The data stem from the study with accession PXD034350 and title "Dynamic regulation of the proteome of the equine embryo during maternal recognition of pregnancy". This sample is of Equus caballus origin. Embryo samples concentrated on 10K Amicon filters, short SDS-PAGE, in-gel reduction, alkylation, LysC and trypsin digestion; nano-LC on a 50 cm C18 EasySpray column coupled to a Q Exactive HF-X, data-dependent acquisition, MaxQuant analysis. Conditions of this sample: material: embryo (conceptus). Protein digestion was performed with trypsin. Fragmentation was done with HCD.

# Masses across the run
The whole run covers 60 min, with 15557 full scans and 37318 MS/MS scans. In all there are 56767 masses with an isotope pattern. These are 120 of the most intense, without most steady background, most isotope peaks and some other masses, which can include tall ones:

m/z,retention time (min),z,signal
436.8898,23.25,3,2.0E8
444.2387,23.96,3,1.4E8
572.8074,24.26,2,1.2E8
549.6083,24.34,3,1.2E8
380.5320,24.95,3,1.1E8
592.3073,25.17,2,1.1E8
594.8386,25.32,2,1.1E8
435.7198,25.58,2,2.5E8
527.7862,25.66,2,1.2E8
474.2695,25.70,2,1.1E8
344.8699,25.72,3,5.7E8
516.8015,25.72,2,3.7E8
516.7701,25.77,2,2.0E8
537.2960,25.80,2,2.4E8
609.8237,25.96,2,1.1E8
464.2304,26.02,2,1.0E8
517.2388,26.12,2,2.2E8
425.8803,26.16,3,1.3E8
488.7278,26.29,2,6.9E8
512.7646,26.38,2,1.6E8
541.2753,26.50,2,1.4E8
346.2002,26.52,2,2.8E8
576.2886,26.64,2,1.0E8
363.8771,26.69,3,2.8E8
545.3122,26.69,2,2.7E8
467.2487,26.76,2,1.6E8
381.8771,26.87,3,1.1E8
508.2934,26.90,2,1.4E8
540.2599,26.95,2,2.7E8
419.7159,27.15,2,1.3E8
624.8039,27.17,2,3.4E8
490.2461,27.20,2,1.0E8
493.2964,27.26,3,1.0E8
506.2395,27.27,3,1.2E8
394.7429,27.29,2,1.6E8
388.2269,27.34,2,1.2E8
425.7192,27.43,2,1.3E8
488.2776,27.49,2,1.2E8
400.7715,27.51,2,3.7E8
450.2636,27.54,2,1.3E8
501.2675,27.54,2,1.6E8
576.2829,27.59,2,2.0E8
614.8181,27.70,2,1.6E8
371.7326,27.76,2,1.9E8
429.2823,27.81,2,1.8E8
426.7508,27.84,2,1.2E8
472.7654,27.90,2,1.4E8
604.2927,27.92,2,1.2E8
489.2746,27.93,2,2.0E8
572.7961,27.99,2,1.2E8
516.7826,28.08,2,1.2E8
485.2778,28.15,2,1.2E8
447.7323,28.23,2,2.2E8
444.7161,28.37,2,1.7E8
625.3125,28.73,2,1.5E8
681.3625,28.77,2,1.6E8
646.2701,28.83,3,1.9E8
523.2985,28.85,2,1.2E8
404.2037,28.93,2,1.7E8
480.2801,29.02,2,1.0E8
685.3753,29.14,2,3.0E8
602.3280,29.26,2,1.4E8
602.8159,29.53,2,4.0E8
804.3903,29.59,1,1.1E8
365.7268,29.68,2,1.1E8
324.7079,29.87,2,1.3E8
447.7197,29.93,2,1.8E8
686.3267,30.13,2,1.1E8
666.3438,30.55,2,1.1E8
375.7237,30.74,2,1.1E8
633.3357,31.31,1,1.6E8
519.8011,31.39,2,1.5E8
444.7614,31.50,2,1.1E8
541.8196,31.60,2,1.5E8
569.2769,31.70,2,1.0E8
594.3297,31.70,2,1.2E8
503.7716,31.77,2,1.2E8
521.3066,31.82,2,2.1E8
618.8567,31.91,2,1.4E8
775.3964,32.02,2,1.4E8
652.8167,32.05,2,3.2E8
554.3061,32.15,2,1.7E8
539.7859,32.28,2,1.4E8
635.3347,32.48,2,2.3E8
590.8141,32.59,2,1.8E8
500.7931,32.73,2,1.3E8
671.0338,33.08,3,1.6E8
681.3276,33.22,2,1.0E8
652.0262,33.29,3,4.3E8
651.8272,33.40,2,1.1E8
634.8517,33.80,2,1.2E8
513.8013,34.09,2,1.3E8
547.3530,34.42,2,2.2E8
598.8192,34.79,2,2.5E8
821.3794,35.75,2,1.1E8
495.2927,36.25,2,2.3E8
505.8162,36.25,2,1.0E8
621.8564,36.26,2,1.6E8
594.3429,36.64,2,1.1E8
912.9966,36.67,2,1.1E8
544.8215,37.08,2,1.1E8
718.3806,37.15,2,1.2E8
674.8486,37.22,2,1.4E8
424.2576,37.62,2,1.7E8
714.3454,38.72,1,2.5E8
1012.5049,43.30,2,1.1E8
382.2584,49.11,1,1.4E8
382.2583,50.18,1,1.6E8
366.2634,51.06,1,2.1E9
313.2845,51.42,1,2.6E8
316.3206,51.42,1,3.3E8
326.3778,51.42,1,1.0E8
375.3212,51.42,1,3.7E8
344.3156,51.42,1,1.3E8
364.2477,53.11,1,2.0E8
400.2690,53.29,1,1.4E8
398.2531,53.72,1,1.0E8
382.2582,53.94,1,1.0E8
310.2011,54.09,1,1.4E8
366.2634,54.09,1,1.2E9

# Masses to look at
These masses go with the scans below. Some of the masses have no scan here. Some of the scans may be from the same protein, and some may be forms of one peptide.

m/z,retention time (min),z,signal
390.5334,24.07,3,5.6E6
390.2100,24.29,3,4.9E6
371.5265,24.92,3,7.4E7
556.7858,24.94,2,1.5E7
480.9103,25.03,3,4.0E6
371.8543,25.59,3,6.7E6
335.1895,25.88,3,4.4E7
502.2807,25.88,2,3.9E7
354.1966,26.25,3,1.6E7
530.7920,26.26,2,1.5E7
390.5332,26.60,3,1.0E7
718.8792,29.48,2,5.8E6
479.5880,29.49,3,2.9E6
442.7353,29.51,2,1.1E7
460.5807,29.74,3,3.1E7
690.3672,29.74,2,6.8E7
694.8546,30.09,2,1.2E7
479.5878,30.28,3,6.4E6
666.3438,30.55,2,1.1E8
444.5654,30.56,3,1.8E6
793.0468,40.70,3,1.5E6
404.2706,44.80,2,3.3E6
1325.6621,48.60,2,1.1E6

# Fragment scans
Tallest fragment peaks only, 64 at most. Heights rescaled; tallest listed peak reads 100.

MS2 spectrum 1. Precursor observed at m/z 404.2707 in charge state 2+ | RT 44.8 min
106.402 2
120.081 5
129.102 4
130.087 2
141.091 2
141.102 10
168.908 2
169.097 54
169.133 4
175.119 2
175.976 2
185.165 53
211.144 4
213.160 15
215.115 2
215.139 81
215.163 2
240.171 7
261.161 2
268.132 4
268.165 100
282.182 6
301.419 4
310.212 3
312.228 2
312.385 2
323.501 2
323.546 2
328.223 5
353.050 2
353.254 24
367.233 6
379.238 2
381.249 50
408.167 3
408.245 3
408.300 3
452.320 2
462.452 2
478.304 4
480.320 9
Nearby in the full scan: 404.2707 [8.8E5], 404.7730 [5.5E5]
Best candidate: VLPAVLPV 0.90
Matched peaks: int. PA-CO at 141.10, int. PA at 169.10, a2 at 185.17, int. LP at 211.14, b2 at 213.16, y2 at 215.14, int. PAV at 268.17, int. LPA at 282.18, b3 at 310.21, y3 at 328.22, a4 at 353.25, b4 at 381.25, a5 at 452.32, int. PAVLP at 478.30, b5 at 480.32

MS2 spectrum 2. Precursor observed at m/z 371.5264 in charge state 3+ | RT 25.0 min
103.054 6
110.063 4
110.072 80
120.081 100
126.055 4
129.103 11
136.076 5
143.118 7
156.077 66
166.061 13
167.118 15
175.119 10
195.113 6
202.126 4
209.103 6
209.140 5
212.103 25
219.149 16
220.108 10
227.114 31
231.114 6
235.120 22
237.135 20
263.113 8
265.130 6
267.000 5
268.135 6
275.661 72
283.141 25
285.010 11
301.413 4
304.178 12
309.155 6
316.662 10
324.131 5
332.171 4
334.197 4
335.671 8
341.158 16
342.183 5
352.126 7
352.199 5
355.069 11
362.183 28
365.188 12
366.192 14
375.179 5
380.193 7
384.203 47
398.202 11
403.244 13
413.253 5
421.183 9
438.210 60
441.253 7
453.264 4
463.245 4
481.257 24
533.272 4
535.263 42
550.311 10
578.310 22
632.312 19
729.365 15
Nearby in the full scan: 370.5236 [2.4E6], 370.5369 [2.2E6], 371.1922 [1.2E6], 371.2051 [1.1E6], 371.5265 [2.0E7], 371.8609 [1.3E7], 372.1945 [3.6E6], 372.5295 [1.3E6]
Best candidate: FVHPPPPNAH 0.99
Matched peaks: imm H at 110.07, imm F at 120.08, y1 at 156.08, int. PP-CO at 167.12, int. PP at 195.11, y2-H2O at 209.10, int. VH-CO at 209.14, int. PN at 212.10, a2 at 219.15, y2 at 227.11, int. HP at 235.12, int. VH at 237.14, y5²⁺ at 268.14, int. PNA at 283.14, int. PPN at 309.16, y6²⁺ at 316.66, y3-NH3 at 324.13, int. HPP at 332.17, y3 at 341.16, y7²⁺ at 365.19, b3-H2O at 366.19, int. PPNA at 380.19, b3 at 384.20, y4-NH3 at 421.18, y4 at 438.21, a4 at 453.26, b4-H2O at 463.25, b4 at 481.26, y5 at 535.26, a5 at 550.31, b5 at 578.31, y6 at 632.31, y7 at 729.37

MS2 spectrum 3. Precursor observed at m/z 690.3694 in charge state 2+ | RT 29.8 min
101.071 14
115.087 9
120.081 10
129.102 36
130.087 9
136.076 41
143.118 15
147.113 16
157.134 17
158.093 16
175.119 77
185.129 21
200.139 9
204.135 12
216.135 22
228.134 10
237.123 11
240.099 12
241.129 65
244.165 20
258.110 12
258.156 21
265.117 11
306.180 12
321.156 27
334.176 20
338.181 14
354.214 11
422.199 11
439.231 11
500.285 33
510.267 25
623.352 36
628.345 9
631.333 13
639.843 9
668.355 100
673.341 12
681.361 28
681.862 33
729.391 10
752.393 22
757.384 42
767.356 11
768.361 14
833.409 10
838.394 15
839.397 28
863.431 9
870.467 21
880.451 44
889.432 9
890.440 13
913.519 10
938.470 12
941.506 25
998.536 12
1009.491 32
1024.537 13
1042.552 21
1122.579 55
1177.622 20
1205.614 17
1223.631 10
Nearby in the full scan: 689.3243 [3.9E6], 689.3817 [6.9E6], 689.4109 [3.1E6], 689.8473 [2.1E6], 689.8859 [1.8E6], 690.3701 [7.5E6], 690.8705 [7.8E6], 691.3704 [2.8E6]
Best candidate: TRLEQEIATYR 0.99
Matched peaks: imm Q at 101.07, imm Y at 136.08, int. IA-CO at 157.13, y1-NH3 at 158.09, y1 at 175.12, int. IA at 185.13, int. TY-CO at 237.12, int. EQ-H2O at 240.10, b2-NH3 at 241.13, int. EQ at 258.11, b2 at 258.16, int. TY at 265.12, y2-NH3 at 321.16, y2 at 338.18, b3-NH3 at 354.21, y3-NH3 at 422.20, y3 at 439.23, b4 at 500.29, y4 at 510.27, y5 at 623.35, b5 at 628.35, y10-NH3²⁺ at 631.33, y10²⁺ at 639.84, parent-H2O²⁺ at 681.36, parent-NH3²⁺ at 681.86, a6 at 729.39, y6 at 752.39, b6 at 757.38, y7-NH3 at 863.43, b7 at 870.47, y7 at 880.45, b8 at 941.51, y8 at 1009.49, b9-H2O at 1024.54, b9 at 1042.55, y9 at 1122.58, a10 at 1177.62, b10 at 1205.61

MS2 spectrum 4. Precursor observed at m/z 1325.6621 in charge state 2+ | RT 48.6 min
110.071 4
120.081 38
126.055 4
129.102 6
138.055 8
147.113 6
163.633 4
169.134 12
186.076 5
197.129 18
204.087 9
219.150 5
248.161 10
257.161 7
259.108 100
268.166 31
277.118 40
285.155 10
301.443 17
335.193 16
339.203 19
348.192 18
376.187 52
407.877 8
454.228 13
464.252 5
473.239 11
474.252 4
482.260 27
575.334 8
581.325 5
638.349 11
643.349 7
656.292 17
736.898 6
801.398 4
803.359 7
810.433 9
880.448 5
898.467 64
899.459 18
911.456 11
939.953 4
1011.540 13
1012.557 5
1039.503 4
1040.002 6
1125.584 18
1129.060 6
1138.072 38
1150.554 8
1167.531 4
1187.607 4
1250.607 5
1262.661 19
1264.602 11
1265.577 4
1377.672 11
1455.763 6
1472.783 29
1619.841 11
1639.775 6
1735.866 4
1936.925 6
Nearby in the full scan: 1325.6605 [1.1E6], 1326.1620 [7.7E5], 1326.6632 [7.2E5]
Best candidate: [+42.0106]-SFVPVAADSDFPIHNLPYGVFSTK 0.99
Matched peaks: imm H at 110.07, imm F at 120.08, y1-H2O at 129.10, y1 at 147.11, int. VP-CO at 169.13, int. VP at 197.13, y2 at 248.16, b2-H2O at 259.11, int. PVA at 268.17, b2 at 277.12, y3 at 335.19, int. PVAA at 339.20, a3 at 348.19, b3 at 376.19, int. PVAAD at 454.23, y4-H2O at 464.25, b4 at 473.24, y4 at 482.26, y5 at 581.33, y6 at 638.35, b6 at 643.35, y13²⁺ at 736.90, y7 at 801.40, y14²⁺ at 810.43, y8-H2O at 880.45, y8 at 898.47, y16²⁺ at 911.46, y9 at 1011.54, y19²⁺ at 1040.00, y10 at 1125.58, y21-H2O²⁺ at 1129.06, y21²⁺ at 1138.07, y22²⁺ at 1187.61, y11 at 1262.66, y13-NH3 at 1455.76, y13 at 1472.78, y14 at 1619.84, b15 at 1639.78, y17 at 1936.93

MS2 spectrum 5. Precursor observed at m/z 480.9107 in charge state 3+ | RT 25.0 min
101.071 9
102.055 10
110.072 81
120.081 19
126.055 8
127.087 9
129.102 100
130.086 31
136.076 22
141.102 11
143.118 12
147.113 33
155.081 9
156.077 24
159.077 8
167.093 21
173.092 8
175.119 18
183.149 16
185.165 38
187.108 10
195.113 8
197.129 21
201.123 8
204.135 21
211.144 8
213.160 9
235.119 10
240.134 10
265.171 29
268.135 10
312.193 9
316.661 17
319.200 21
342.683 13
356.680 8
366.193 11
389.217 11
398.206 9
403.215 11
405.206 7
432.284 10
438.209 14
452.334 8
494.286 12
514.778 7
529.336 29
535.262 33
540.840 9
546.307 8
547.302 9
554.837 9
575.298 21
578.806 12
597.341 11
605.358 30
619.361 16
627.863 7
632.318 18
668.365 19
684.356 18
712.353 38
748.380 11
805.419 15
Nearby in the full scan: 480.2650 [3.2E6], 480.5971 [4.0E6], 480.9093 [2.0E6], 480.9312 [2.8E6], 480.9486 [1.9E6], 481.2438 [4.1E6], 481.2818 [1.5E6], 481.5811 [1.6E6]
Compared with scan 2, the neutral mass is about 328.15 Da heavier. Shared peaks include that scan's y1, y4, y5, y5²⁺, y6 and y6²⁺. Moved by the same mass: that scan's b3 to 712.35 (b6 here).
Best candidate: DGRFVHPPPPNAH 0.99
Matched peaks: imm H at 110.07, imm F at 120.08, y1 at 156.08, y5²⁺ at 268.14, y6²⁺ at 316.66, b6²⁺ at 356.68, int. PPPP at 389.22, b7²⁺ at 405.21, y4 at 438.21, y5 at 535.26, a5 at 547.30, b5 at 575.30, y6 at 632.32, a6 at 684.36, b6 at 712.35

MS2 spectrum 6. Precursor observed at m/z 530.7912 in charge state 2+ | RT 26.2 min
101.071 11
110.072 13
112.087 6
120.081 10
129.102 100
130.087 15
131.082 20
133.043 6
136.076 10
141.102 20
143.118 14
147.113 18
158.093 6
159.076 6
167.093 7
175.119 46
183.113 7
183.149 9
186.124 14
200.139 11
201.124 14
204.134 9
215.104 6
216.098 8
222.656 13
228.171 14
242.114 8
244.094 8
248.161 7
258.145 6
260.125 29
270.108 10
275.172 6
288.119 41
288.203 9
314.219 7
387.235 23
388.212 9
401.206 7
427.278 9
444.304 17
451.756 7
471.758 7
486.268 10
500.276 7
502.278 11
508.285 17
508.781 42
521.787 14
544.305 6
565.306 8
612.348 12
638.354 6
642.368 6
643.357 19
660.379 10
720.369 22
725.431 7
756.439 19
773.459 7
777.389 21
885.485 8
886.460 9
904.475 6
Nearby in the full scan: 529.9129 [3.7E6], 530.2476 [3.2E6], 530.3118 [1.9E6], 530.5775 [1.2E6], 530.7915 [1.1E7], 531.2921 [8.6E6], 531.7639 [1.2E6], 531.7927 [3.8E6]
Best candidate: [+57.0215]-TEITDLRR 0.85
Matched peaks: imm R-NH3 at 112.09, a1 at 131.08, y1-NH3 at 158.09, b1 at 159.08, y1 at 175.12, a2 at 260.13, b2-H2O at 270.11, b2 at 288.12, y6²⁺ at 387.24, b3 at 401.21, y3-NH3 at 427.28, y3 at 444.30, y7²⁺ at 451.76, int. TDLR at 486.27, parent-H2O²⁺ at 521.79, y5-H2O at 642.37, y5-NH3 at 643.36, y5 at 660.38, y6-NH3 at 756.44, y6 at 773.46, y7-NH3 at 885.49, b7 at 886.46

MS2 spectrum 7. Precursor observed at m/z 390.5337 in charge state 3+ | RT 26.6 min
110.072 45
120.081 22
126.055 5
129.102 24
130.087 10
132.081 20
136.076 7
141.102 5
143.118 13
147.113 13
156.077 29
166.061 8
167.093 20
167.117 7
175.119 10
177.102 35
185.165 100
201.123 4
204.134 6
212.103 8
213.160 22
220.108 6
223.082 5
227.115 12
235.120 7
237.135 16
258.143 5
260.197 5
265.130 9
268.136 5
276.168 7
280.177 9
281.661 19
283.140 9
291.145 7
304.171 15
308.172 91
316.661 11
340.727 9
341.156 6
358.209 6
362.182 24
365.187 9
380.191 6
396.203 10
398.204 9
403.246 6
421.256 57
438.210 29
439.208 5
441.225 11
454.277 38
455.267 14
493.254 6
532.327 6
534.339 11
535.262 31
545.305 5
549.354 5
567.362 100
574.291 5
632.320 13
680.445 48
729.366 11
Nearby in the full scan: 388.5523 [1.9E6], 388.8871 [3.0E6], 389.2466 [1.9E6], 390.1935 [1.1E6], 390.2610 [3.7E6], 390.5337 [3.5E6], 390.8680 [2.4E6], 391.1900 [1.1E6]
Best candidate: [+57.0215]-FVHPPPPNAH 0.45; alternatively FVH[+57.0215]PPPPNAH 0.25
The peaks do not settle the modification site.
Matched peaks (best match): imm H at 110.07, imm F at 120.08, y1 at 156.08, a1 at 177.10, y2 at 227.12, y5²⁺ at 268.14, a2 at 276.17, int. PNA at 283.14, b2 at 304.17, y6²⁺ at 316.66, y3 at 341.16, y7²⁺ at 365.19, int. PPNA at 380.19, y4 at 438.21, b3 at 441.23, y5 at 535.26, y6 at 632.32, y7 at 729.37

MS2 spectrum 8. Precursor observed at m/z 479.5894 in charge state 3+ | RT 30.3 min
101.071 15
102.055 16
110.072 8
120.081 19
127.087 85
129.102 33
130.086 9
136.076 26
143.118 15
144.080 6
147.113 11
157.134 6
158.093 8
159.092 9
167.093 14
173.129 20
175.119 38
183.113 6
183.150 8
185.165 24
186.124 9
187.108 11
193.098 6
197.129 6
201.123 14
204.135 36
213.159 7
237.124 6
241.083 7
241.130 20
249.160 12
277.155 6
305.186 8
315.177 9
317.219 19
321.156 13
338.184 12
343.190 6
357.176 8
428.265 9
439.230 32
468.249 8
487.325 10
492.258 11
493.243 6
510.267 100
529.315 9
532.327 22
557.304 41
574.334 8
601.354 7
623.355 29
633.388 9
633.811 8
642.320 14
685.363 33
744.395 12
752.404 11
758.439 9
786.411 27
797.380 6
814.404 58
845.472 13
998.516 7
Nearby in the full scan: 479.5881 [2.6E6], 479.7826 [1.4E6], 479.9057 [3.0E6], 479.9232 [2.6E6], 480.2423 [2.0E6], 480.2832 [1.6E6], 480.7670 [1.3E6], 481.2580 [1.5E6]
Best candidate: [+57.0215]-TRLEQEIATYR 0.40; alternatively TRLE[+57.0215]QEIATYR 0.30
The peaks do not settle the modification site.
Matched peaks (best match): imm Q at 101.07, imm E at 102.06, imm Y at 136.08, b2²⁺ at 158.09, y1 at 175.12, b2 at 315.18, y2-NH3 at 321.16, y2 at 338.18, b5²⁺ at 343.19, b3 at 428.27, y3 at 439.23, y4-H2O at 492.26, y4-NH3 at 493.24, y4 at 510.27, b4 at 557.30, y5 at 623.36, b5 at 685.36, y6 at 752.40, a6 at 786.41, b6-NH3 at 797.38, b6 at 814.40, b8 at 998.52

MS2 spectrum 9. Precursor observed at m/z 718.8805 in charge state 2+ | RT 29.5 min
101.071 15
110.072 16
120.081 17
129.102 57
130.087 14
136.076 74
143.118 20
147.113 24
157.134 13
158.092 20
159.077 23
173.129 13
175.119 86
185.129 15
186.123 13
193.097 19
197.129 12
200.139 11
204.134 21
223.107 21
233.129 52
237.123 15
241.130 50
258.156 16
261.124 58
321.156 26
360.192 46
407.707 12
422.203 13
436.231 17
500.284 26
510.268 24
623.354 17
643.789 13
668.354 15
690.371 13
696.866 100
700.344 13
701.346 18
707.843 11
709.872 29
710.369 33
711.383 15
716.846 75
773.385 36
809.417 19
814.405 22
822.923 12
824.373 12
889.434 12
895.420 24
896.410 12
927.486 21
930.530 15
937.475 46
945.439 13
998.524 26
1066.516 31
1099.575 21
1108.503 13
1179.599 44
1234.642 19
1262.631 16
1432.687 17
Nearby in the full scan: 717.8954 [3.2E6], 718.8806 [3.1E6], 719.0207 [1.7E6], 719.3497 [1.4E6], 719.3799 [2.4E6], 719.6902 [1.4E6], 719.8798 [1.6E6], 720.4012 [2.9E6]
Compared with scan 3, the neutral mass is about 57.02 Da heavier. Shared peaks include scan 3's b2, b4, y1, y4 and y5. Moved by the same mass: scan 3's b6 to 814.41, b7 to 927.49, b8 to 998.52, b9 to 1099.58, b10 to 1262.63.
Best candidate: TRLEQE[+57.0215]IATYR 0.90
Matched peaks: imm Q at 101.07, imm Y at 136.08, int. IA-CO at 157.13, y1-NH3 at 158.09, y1 at 175.12, int. IA at 185.13, b2-NH3 at 241.13, b2 at 258.16, y2-NH3 at 321.16, b6²⁺ at 407.71, y3-NH3 at 422.20, b4 at 500.28, y4 at 510.27, y5 at 623.35, y10²⁺ at 668.35, parent-H2O²⁺ at 709.87, parent-NH3²⁺ at 710.37, y6 at 809.42, b6 at 814.41, b7 at 927.49, y7 at 937.48, b8 at 998.52, y8 at 1066.52, b9 at 1099.58, y9 at 1179.60, a10 at 1234.64, b10 at 1262.63

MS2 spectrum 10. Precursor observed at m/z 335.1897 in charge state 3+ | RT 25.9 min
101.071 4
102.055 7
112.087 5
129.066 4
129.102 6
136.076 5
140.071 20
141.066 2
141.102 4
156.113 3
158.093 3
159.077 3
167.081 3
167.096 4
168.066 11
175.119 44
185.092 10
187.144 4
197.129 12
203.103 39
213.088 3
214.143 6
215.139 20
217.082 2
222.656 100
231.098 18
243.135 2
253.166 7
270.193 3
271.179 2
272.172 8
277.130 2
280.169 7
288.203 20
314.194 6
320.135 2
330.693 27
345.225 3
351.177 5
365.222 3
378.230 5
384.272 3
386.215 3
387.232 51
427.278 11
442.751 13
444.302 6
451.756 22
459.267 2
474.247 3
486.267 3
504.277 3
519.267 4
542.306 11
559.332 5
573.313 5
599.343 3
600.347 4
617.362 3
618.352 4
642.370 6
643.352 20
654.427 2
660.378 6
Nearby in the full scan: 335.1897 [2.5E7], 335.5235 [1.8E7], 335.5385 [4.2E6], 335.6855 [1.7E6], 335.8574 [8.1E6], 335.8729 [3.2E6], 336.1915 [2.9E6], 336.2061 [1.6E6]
Relative to scan 6, this peptide measures about 57.02 Da lighter. Recurring here: scan 6's y1, y3, y5, y6²⁺ and y7²⁺. Shifted by that mass: that scan's b2 to 231.10.
Best candidate: TEITDLRR 0.99
Matched peaks: imm E at 102.06, imm R-NH3 at 112.09, y1-NH3 at 158.09, y1 at 175.12, int. IT-CO at 187.14, int. IT-H2O at 197.13, a2 at 203.10, b2-H2O at 213.09, y3-NH3²⁺ at 214.14, int. IT at 215.14, int. TD at 217.08, y3²⁺ at 222.66, b2 at 231.10, int. EI at 243.14, int. LR at 270.19, y4²⁺ at 280.17, y2-NH3 at 314.19, y5²⁺ at 330.69, y6-H2O²⁺ at 378.23, y6²⁺ at 387.23, y3-NH3 at 427.28, y7-H2O²⁺ at 442.75, y3 at 444.30, y7²⁺ at 451.76, int. TDLR at 486.27, y4-NH3 at 542.31, y4 at 559.33, y5-H2O at 642.37, y5-NH3 at 643.35, y5 at 660.38

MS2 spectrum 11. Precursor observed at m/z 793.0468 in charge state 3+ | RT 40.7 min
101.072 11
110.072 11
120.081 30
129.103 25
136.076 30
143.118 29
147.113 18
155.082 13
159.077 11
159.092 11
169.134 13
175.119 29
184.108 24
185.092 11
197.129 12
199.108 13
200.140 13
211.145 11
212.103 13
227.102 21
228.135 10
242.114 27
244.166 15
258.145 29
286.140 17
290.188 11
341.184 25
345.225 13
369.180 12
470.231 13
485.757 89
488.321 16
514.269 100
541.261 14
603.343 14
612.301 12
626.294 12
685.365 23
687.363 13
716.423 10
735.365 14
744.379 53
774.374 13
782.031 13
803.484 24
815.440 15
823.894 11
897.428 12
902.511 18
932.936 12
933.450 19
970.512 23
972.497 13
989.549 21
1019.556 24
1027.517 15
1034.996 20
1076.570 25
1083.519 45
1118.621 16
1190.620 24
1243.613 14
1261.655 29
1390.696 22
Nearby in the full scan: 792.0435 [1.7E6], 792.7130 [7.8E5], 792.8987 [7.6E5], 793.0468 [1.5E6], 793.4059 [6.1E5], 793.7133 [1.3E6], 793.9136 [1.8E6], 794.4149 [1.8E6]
Best candidate: NPPGFAFVEFEDPRD[+57.0215]AADAVR 0.10; alternatively NPPGFAFVEFEDPRDAAD[+57.0215]AVR 0.10; alternatively NPPGFAFVEFED[+57.0215]PRDAADAVR 0.05; alternatively NPPGFAFVE[+57.0215]FEDPRDAADAVR 0.05
The peaks do not settle the modification site.
Matched peaks (best match): imm F at 120.08, y1 at 175.12, a2 at 184.11, b2 at 212.10, int. DAV at 286.14, y3 at 345.23, y9²⁺ at 514.27, y7 at 774.37, y14²⁺ at 823.89, y15²⁺ at 897.43, y18²⁺ at 1035.00, y19²⁺ at 1083.52

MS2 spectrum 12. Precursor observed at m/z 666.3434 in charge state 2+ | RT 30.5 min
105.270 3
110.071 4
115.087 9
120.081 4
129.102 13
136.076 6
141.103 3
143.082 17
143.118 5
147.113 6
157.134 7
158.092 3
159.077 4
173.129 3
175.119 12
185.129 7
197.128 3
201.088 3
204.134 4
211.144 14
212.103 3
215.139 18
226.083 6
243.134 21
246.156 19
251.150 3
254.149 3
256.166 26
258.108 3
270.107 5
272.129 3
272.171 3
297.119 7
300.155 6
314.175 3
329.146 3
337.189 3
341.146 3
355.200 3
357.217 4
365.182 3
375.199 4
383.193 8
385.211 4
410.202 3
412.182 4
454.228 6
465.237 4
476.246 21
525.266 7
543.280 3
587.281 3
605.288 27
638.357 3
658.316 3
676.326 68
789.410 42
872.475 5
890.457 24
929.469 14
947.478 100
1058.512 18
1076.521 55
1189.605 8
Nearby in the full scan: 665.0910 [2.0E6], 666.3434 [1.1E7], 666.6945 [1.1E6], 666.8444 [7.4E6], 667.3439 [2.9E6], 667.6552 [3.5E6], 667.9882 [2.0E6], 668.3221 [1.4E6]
Best candidate: AALEGTLAETEAR 0.99
Matched peaks: a2 at 115.09, b2 at 143.08, int. AL-CO at 157.13, y1-NH3 at 158.09, int. GT at 159.08, y1 at 175.12, int. AL at 185.13, int. TL-H2O at 197.13, int. AE at 201.09, int. TL at 215.14, int. LE at 243.13, y2 at 246.16, b3 at 256.17, int. LEG at 300.16, y3 at 375.20, b4 at 385.21, y9-H2O²⁺ at 465.24, y4 at 476.25, b6-H2O at 525.27, b6 at 543.28, y5-H2O at 587.28, y5 at 605.29, b7-H2O at 638.36, y6-H2O at 658.32, y6 at 676.33, y7 at 789.41, y8 at 890.46, y9-H2O at 929.47, y9 at 947.48, y10-H2O at 1058.51, y10 at 1076.52, y11 at 1189.61

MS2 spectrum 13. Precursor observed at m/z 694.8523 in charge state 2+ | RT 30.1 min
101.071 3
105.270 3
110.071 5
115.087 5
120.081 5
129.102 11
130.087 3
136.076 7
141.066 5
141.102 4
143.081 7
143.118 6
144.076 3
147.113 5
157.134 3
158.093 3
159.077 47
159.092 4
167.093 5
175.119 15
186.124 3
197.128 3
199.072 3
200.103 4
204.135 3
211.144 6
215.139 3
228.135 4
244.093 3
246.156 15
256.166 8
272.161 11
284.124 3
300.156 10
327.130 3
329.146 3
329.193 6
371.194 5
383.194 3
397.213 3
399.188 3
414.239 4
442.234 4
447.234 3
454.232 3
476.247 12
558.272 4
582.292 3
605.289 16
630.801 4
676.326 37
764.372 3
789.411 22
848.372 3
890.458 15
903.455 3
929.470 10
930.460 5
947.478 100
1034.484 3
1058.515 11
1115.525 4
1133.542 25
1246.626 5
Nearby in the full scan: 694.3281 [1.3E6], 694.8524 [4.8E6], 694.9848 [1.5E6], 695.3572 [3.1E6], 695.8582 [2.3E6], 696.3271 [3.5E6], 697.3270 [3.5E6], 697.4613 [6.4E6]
Against scan 12, this peptide measures about 57.02 Da heavier. The peaks in common include scan 12's y1, y2, y4, y5, y6, y7, y8 and y9. Shifted by that mass: scan 12's b4 to 442.23, y10 to 1133.54, y11 to 1246.63.
Best candidate: AALE[+57.0215]GTLAETEAR 0.90
Matched peaks: a2 at 115.09, int. GT-H2O at 141.07, b2 at 143.08, y1-NH3 at 158.09, int. GT at 159.08, y1 at 175.12, int. TL-H2O at 197.13, int. TL at 215.14, int. E[+57.0215]G at 244.09, y2 at 246.16, b3 at 256.17, int. GTL at 272.16, int. LE[+57.0215] at 300.16, int. ALE[+57.0215] at 371.19, b4 at 442.23, y4 at 476.25, y10-H2O²⁺ at 558.27, b6-H2O at 582.29, y5 at 605.29, y6 at 676.33, y7 at 789.41, y8 at 890.46, y9-H2O at 929.47, y9-NH3 at 930.46, y9 at 947.48, y10-H2O at 1115.53, y10 at 1133.54, y11 at 1246.63

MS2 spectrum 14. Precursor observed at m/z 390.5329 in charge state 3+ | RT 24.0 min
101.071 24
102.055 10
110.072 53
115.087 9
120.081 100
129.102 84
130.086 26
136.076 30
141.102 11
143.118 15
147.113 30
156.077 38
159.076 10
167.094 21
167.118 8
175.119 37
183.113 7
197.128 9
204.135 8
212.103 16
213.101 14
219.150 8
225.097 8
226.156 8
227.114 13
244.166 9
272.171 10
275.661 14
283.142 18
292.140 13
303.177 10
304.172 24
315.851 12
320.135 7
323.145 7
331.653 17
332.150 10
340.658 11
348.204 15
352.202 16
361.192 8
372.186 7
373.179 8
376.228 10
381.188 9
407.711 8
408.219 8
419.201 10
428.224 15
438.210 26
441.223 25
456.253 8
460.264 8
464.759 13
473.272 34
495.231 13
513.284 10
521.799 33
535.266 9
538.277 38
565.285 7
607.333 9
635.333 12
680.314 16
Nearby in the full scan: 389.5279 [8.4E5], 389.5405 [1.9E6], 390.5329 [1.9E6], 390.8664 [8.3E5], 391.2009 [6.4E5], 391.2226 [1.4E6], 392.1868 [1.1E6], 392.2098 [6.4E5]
Best candidate: [+57.0215]-FVHPPPPNAH 0.45; alternatively FVH[+57.0215]PPPPNAH 0.25
The peaks do not settle the modification site.
Matched peaks (best match): imm H at 110.07, imm F at 120.08, y1 at 156.08, y2 at 227.11, int. PNA at 283.14, y3-H2O at 323.15, y4 at 438.21, b3 at 441.22, y5 at 535.27, b4 at 538.28, a5 at 607.33, b5 at 635.33

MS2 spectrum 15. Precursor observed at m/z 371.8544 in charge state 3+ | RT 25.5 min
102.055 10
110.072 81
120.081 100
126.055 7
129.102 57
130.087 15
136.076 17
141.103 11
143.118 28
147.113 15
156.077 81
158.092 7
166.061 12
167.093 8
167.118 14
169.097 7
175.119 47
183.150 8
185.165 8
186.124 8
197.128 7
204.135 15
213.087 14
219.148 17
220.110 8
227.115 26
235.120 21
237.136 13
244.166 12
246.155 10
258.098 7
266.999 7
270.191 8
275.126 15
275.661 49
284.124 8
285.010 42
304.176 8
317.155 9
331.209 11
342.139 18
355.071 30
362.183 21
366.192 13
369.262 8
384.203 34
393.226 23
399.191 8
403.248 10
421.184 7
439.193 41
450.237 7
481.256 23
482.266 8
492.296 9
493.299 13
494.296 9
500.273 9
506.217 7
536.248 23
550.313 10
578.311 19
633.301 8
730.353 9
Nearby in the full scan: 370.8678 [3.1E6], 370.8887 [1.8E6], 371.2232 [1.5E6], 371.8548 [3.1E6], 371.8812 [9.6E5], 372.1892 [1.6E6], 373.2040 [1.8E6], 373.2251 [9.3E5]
Against scan 2, the neutral mass is about 0.98 Da heavier. Recurring here: that scan's b3, b4, b5, y1 and y2. Shifted by that mass, divided by the ion's charge: scan 2's y3 to 342.14, y4 to 439.19, y5 to 536.25, y6 to 633.30, y6²⁺ to 317.16.
Best candidate: FVHPPPPN[+0.9840]AH 0.99
Matched peaks: imm H at 110.07, imm F at 120.08, y1 at 156.08, int. PN[+0.9840] at 213.09, a2 at 219.15, y2 at 227.12, int. HP at 235.12, int. VH at 237.14, int. PN[+0.9840]A at 284.12, y6²⁺ at 317.16, y3 at 342.14, b3-H2O at 366.19, b3 at 384.20, y4-H2O at 421.18, y4 at 439.19, b4 at 481.26, y5 at 536.25, a5 at 550.31, b5 at 578.31, y6 at 633.30, y7 at 730.35

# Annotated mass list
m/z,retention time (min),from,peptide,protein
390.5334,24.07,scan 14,[+57.0215]-FVHPPPPNAH (only a guess),"Keratin, type I cytoskeletal 19 (A0A3Q2L5E0) (or a close relative), if the peptide is right"
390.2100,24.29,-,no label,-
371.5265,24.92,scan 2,FVHPPPPNAH,"Keratin, type I cytoskeletal 19 (A0A3Q2L5E0) (or a close relative)"
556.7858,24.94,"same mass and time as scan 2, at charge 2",FVHPPPPNAH,"Keratin, type I cytoskeletal 19 (A0A3Q2L5E0) (or a close relative)"
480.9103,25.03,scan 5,DGRFVHPPPPNAH,"Keratin, type I cytoskeletal 19 (A0A3Q2L5E0) (or a close relative)"
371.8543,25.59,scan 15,FVHPPPPN[+0.9840]AH,"Keratin, type I cytoskeletal 19 (A0A3Q2L5E0) (or a close relative)"
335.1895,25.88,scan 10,TEITDLRR,"Keratin, type I cytoskeletal 19 (A0A3Q2L5E0) (or a close relative)"
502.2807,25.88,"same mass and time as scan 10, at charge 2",TEITDLRR,"Keratin, type I cytoskeletal 19 (A0A3Q2L5E0) (or a close relative)"
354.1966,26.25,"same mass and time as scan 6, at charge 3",[+57.0215]-TEITDLRR,"Keratin, type I cytoskeletal 19 (A0A3Q2L5E0) (or a close relative)"
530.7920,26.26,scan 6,[+57.0215]-TEITDLRR,"Keratin, type I cytoskeletal 19 (A0A3Q2L5E0) (or a close relative)"
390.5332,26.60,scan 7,[+57.0215]-FVHPPPPNAH (only a guess),"Keratin, type I cytoskeletal 19 (A0A3Q2L5E0) (or a close relative), if the peptide is right"
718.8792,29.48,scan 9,TRLEQE[+57.0215]IATYR,"Keratin, type I cytoskeletal 19 (A0A3Q2L5E0) (or a close relative)"
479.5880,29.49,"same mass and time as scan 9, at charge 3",TRLEQE[+57.0215]IATYR,"Keratin, type I cytoskeletal 19 (A0A3Q2L5E0) (or a close relative)"
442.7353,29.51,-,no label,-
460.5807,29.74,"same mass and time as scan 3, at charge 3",TRLEQEIATYR,"Keratin, type I cytoskeletal 19 (A0A3Q2L5E0) (or a close relative)"
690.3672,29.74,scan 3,TRLEQEIATYR,"Keratin, type I cytoskeletal 19 (A0A3Q2L5E0) (or a close relative)"
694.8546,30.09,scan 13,AALE[+57.0215]GTLAETEAR,"Keratin, type I cytoskeletal 19 (A0A3Q2L5E0) (or a close relative)"
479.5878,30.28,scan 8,[+57.0215]-TRLEQEIATYR (only a guess),"Keratin, type I cytoskeletal 19 (A0A3Q2L5E0) (or a close relative), if the peptide is right"
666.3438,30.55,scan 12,AALEGTLAETEAR,"Keratin, type I cytoskeletal 19 (A0A3Q2L5E0) (or a close relative)"
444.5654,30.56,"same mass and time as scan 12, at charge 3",AALEGTLAETEAR,"Keratin, type I cytoskeletal 19 (A0A3Q2L5E0) (or a close relative)"
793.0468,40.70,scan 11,NPPGFAFVEFEDPRD[+57.0215]AADAVR (only a guess),"SRSF3, if the peptide is right"
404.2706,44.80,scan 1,VLPAVLPV,FAH
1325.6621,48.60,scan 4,[+42.0106]-SFVPVAADSDFPIHNLPYGVFSTK,FAH

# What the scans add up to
- Scans 1 and 4: 2 peptides of Fumarylacetoacetase (FAH, A0A9L0TTK0). These scans cover residues 2-25 and 412-419 of its 419 residues.
- Scans 2, 3, 5, 6, 9, 10, 12, 13 and 15: 5 peptides of Keratin, type I cytoskeletal 19 (A0A3Q2L5E0). These scans cover residues 294-301, 318-330, 371-381 and 388-400 of its 400 residues. Scans 7, 8 and 14 may belong here too.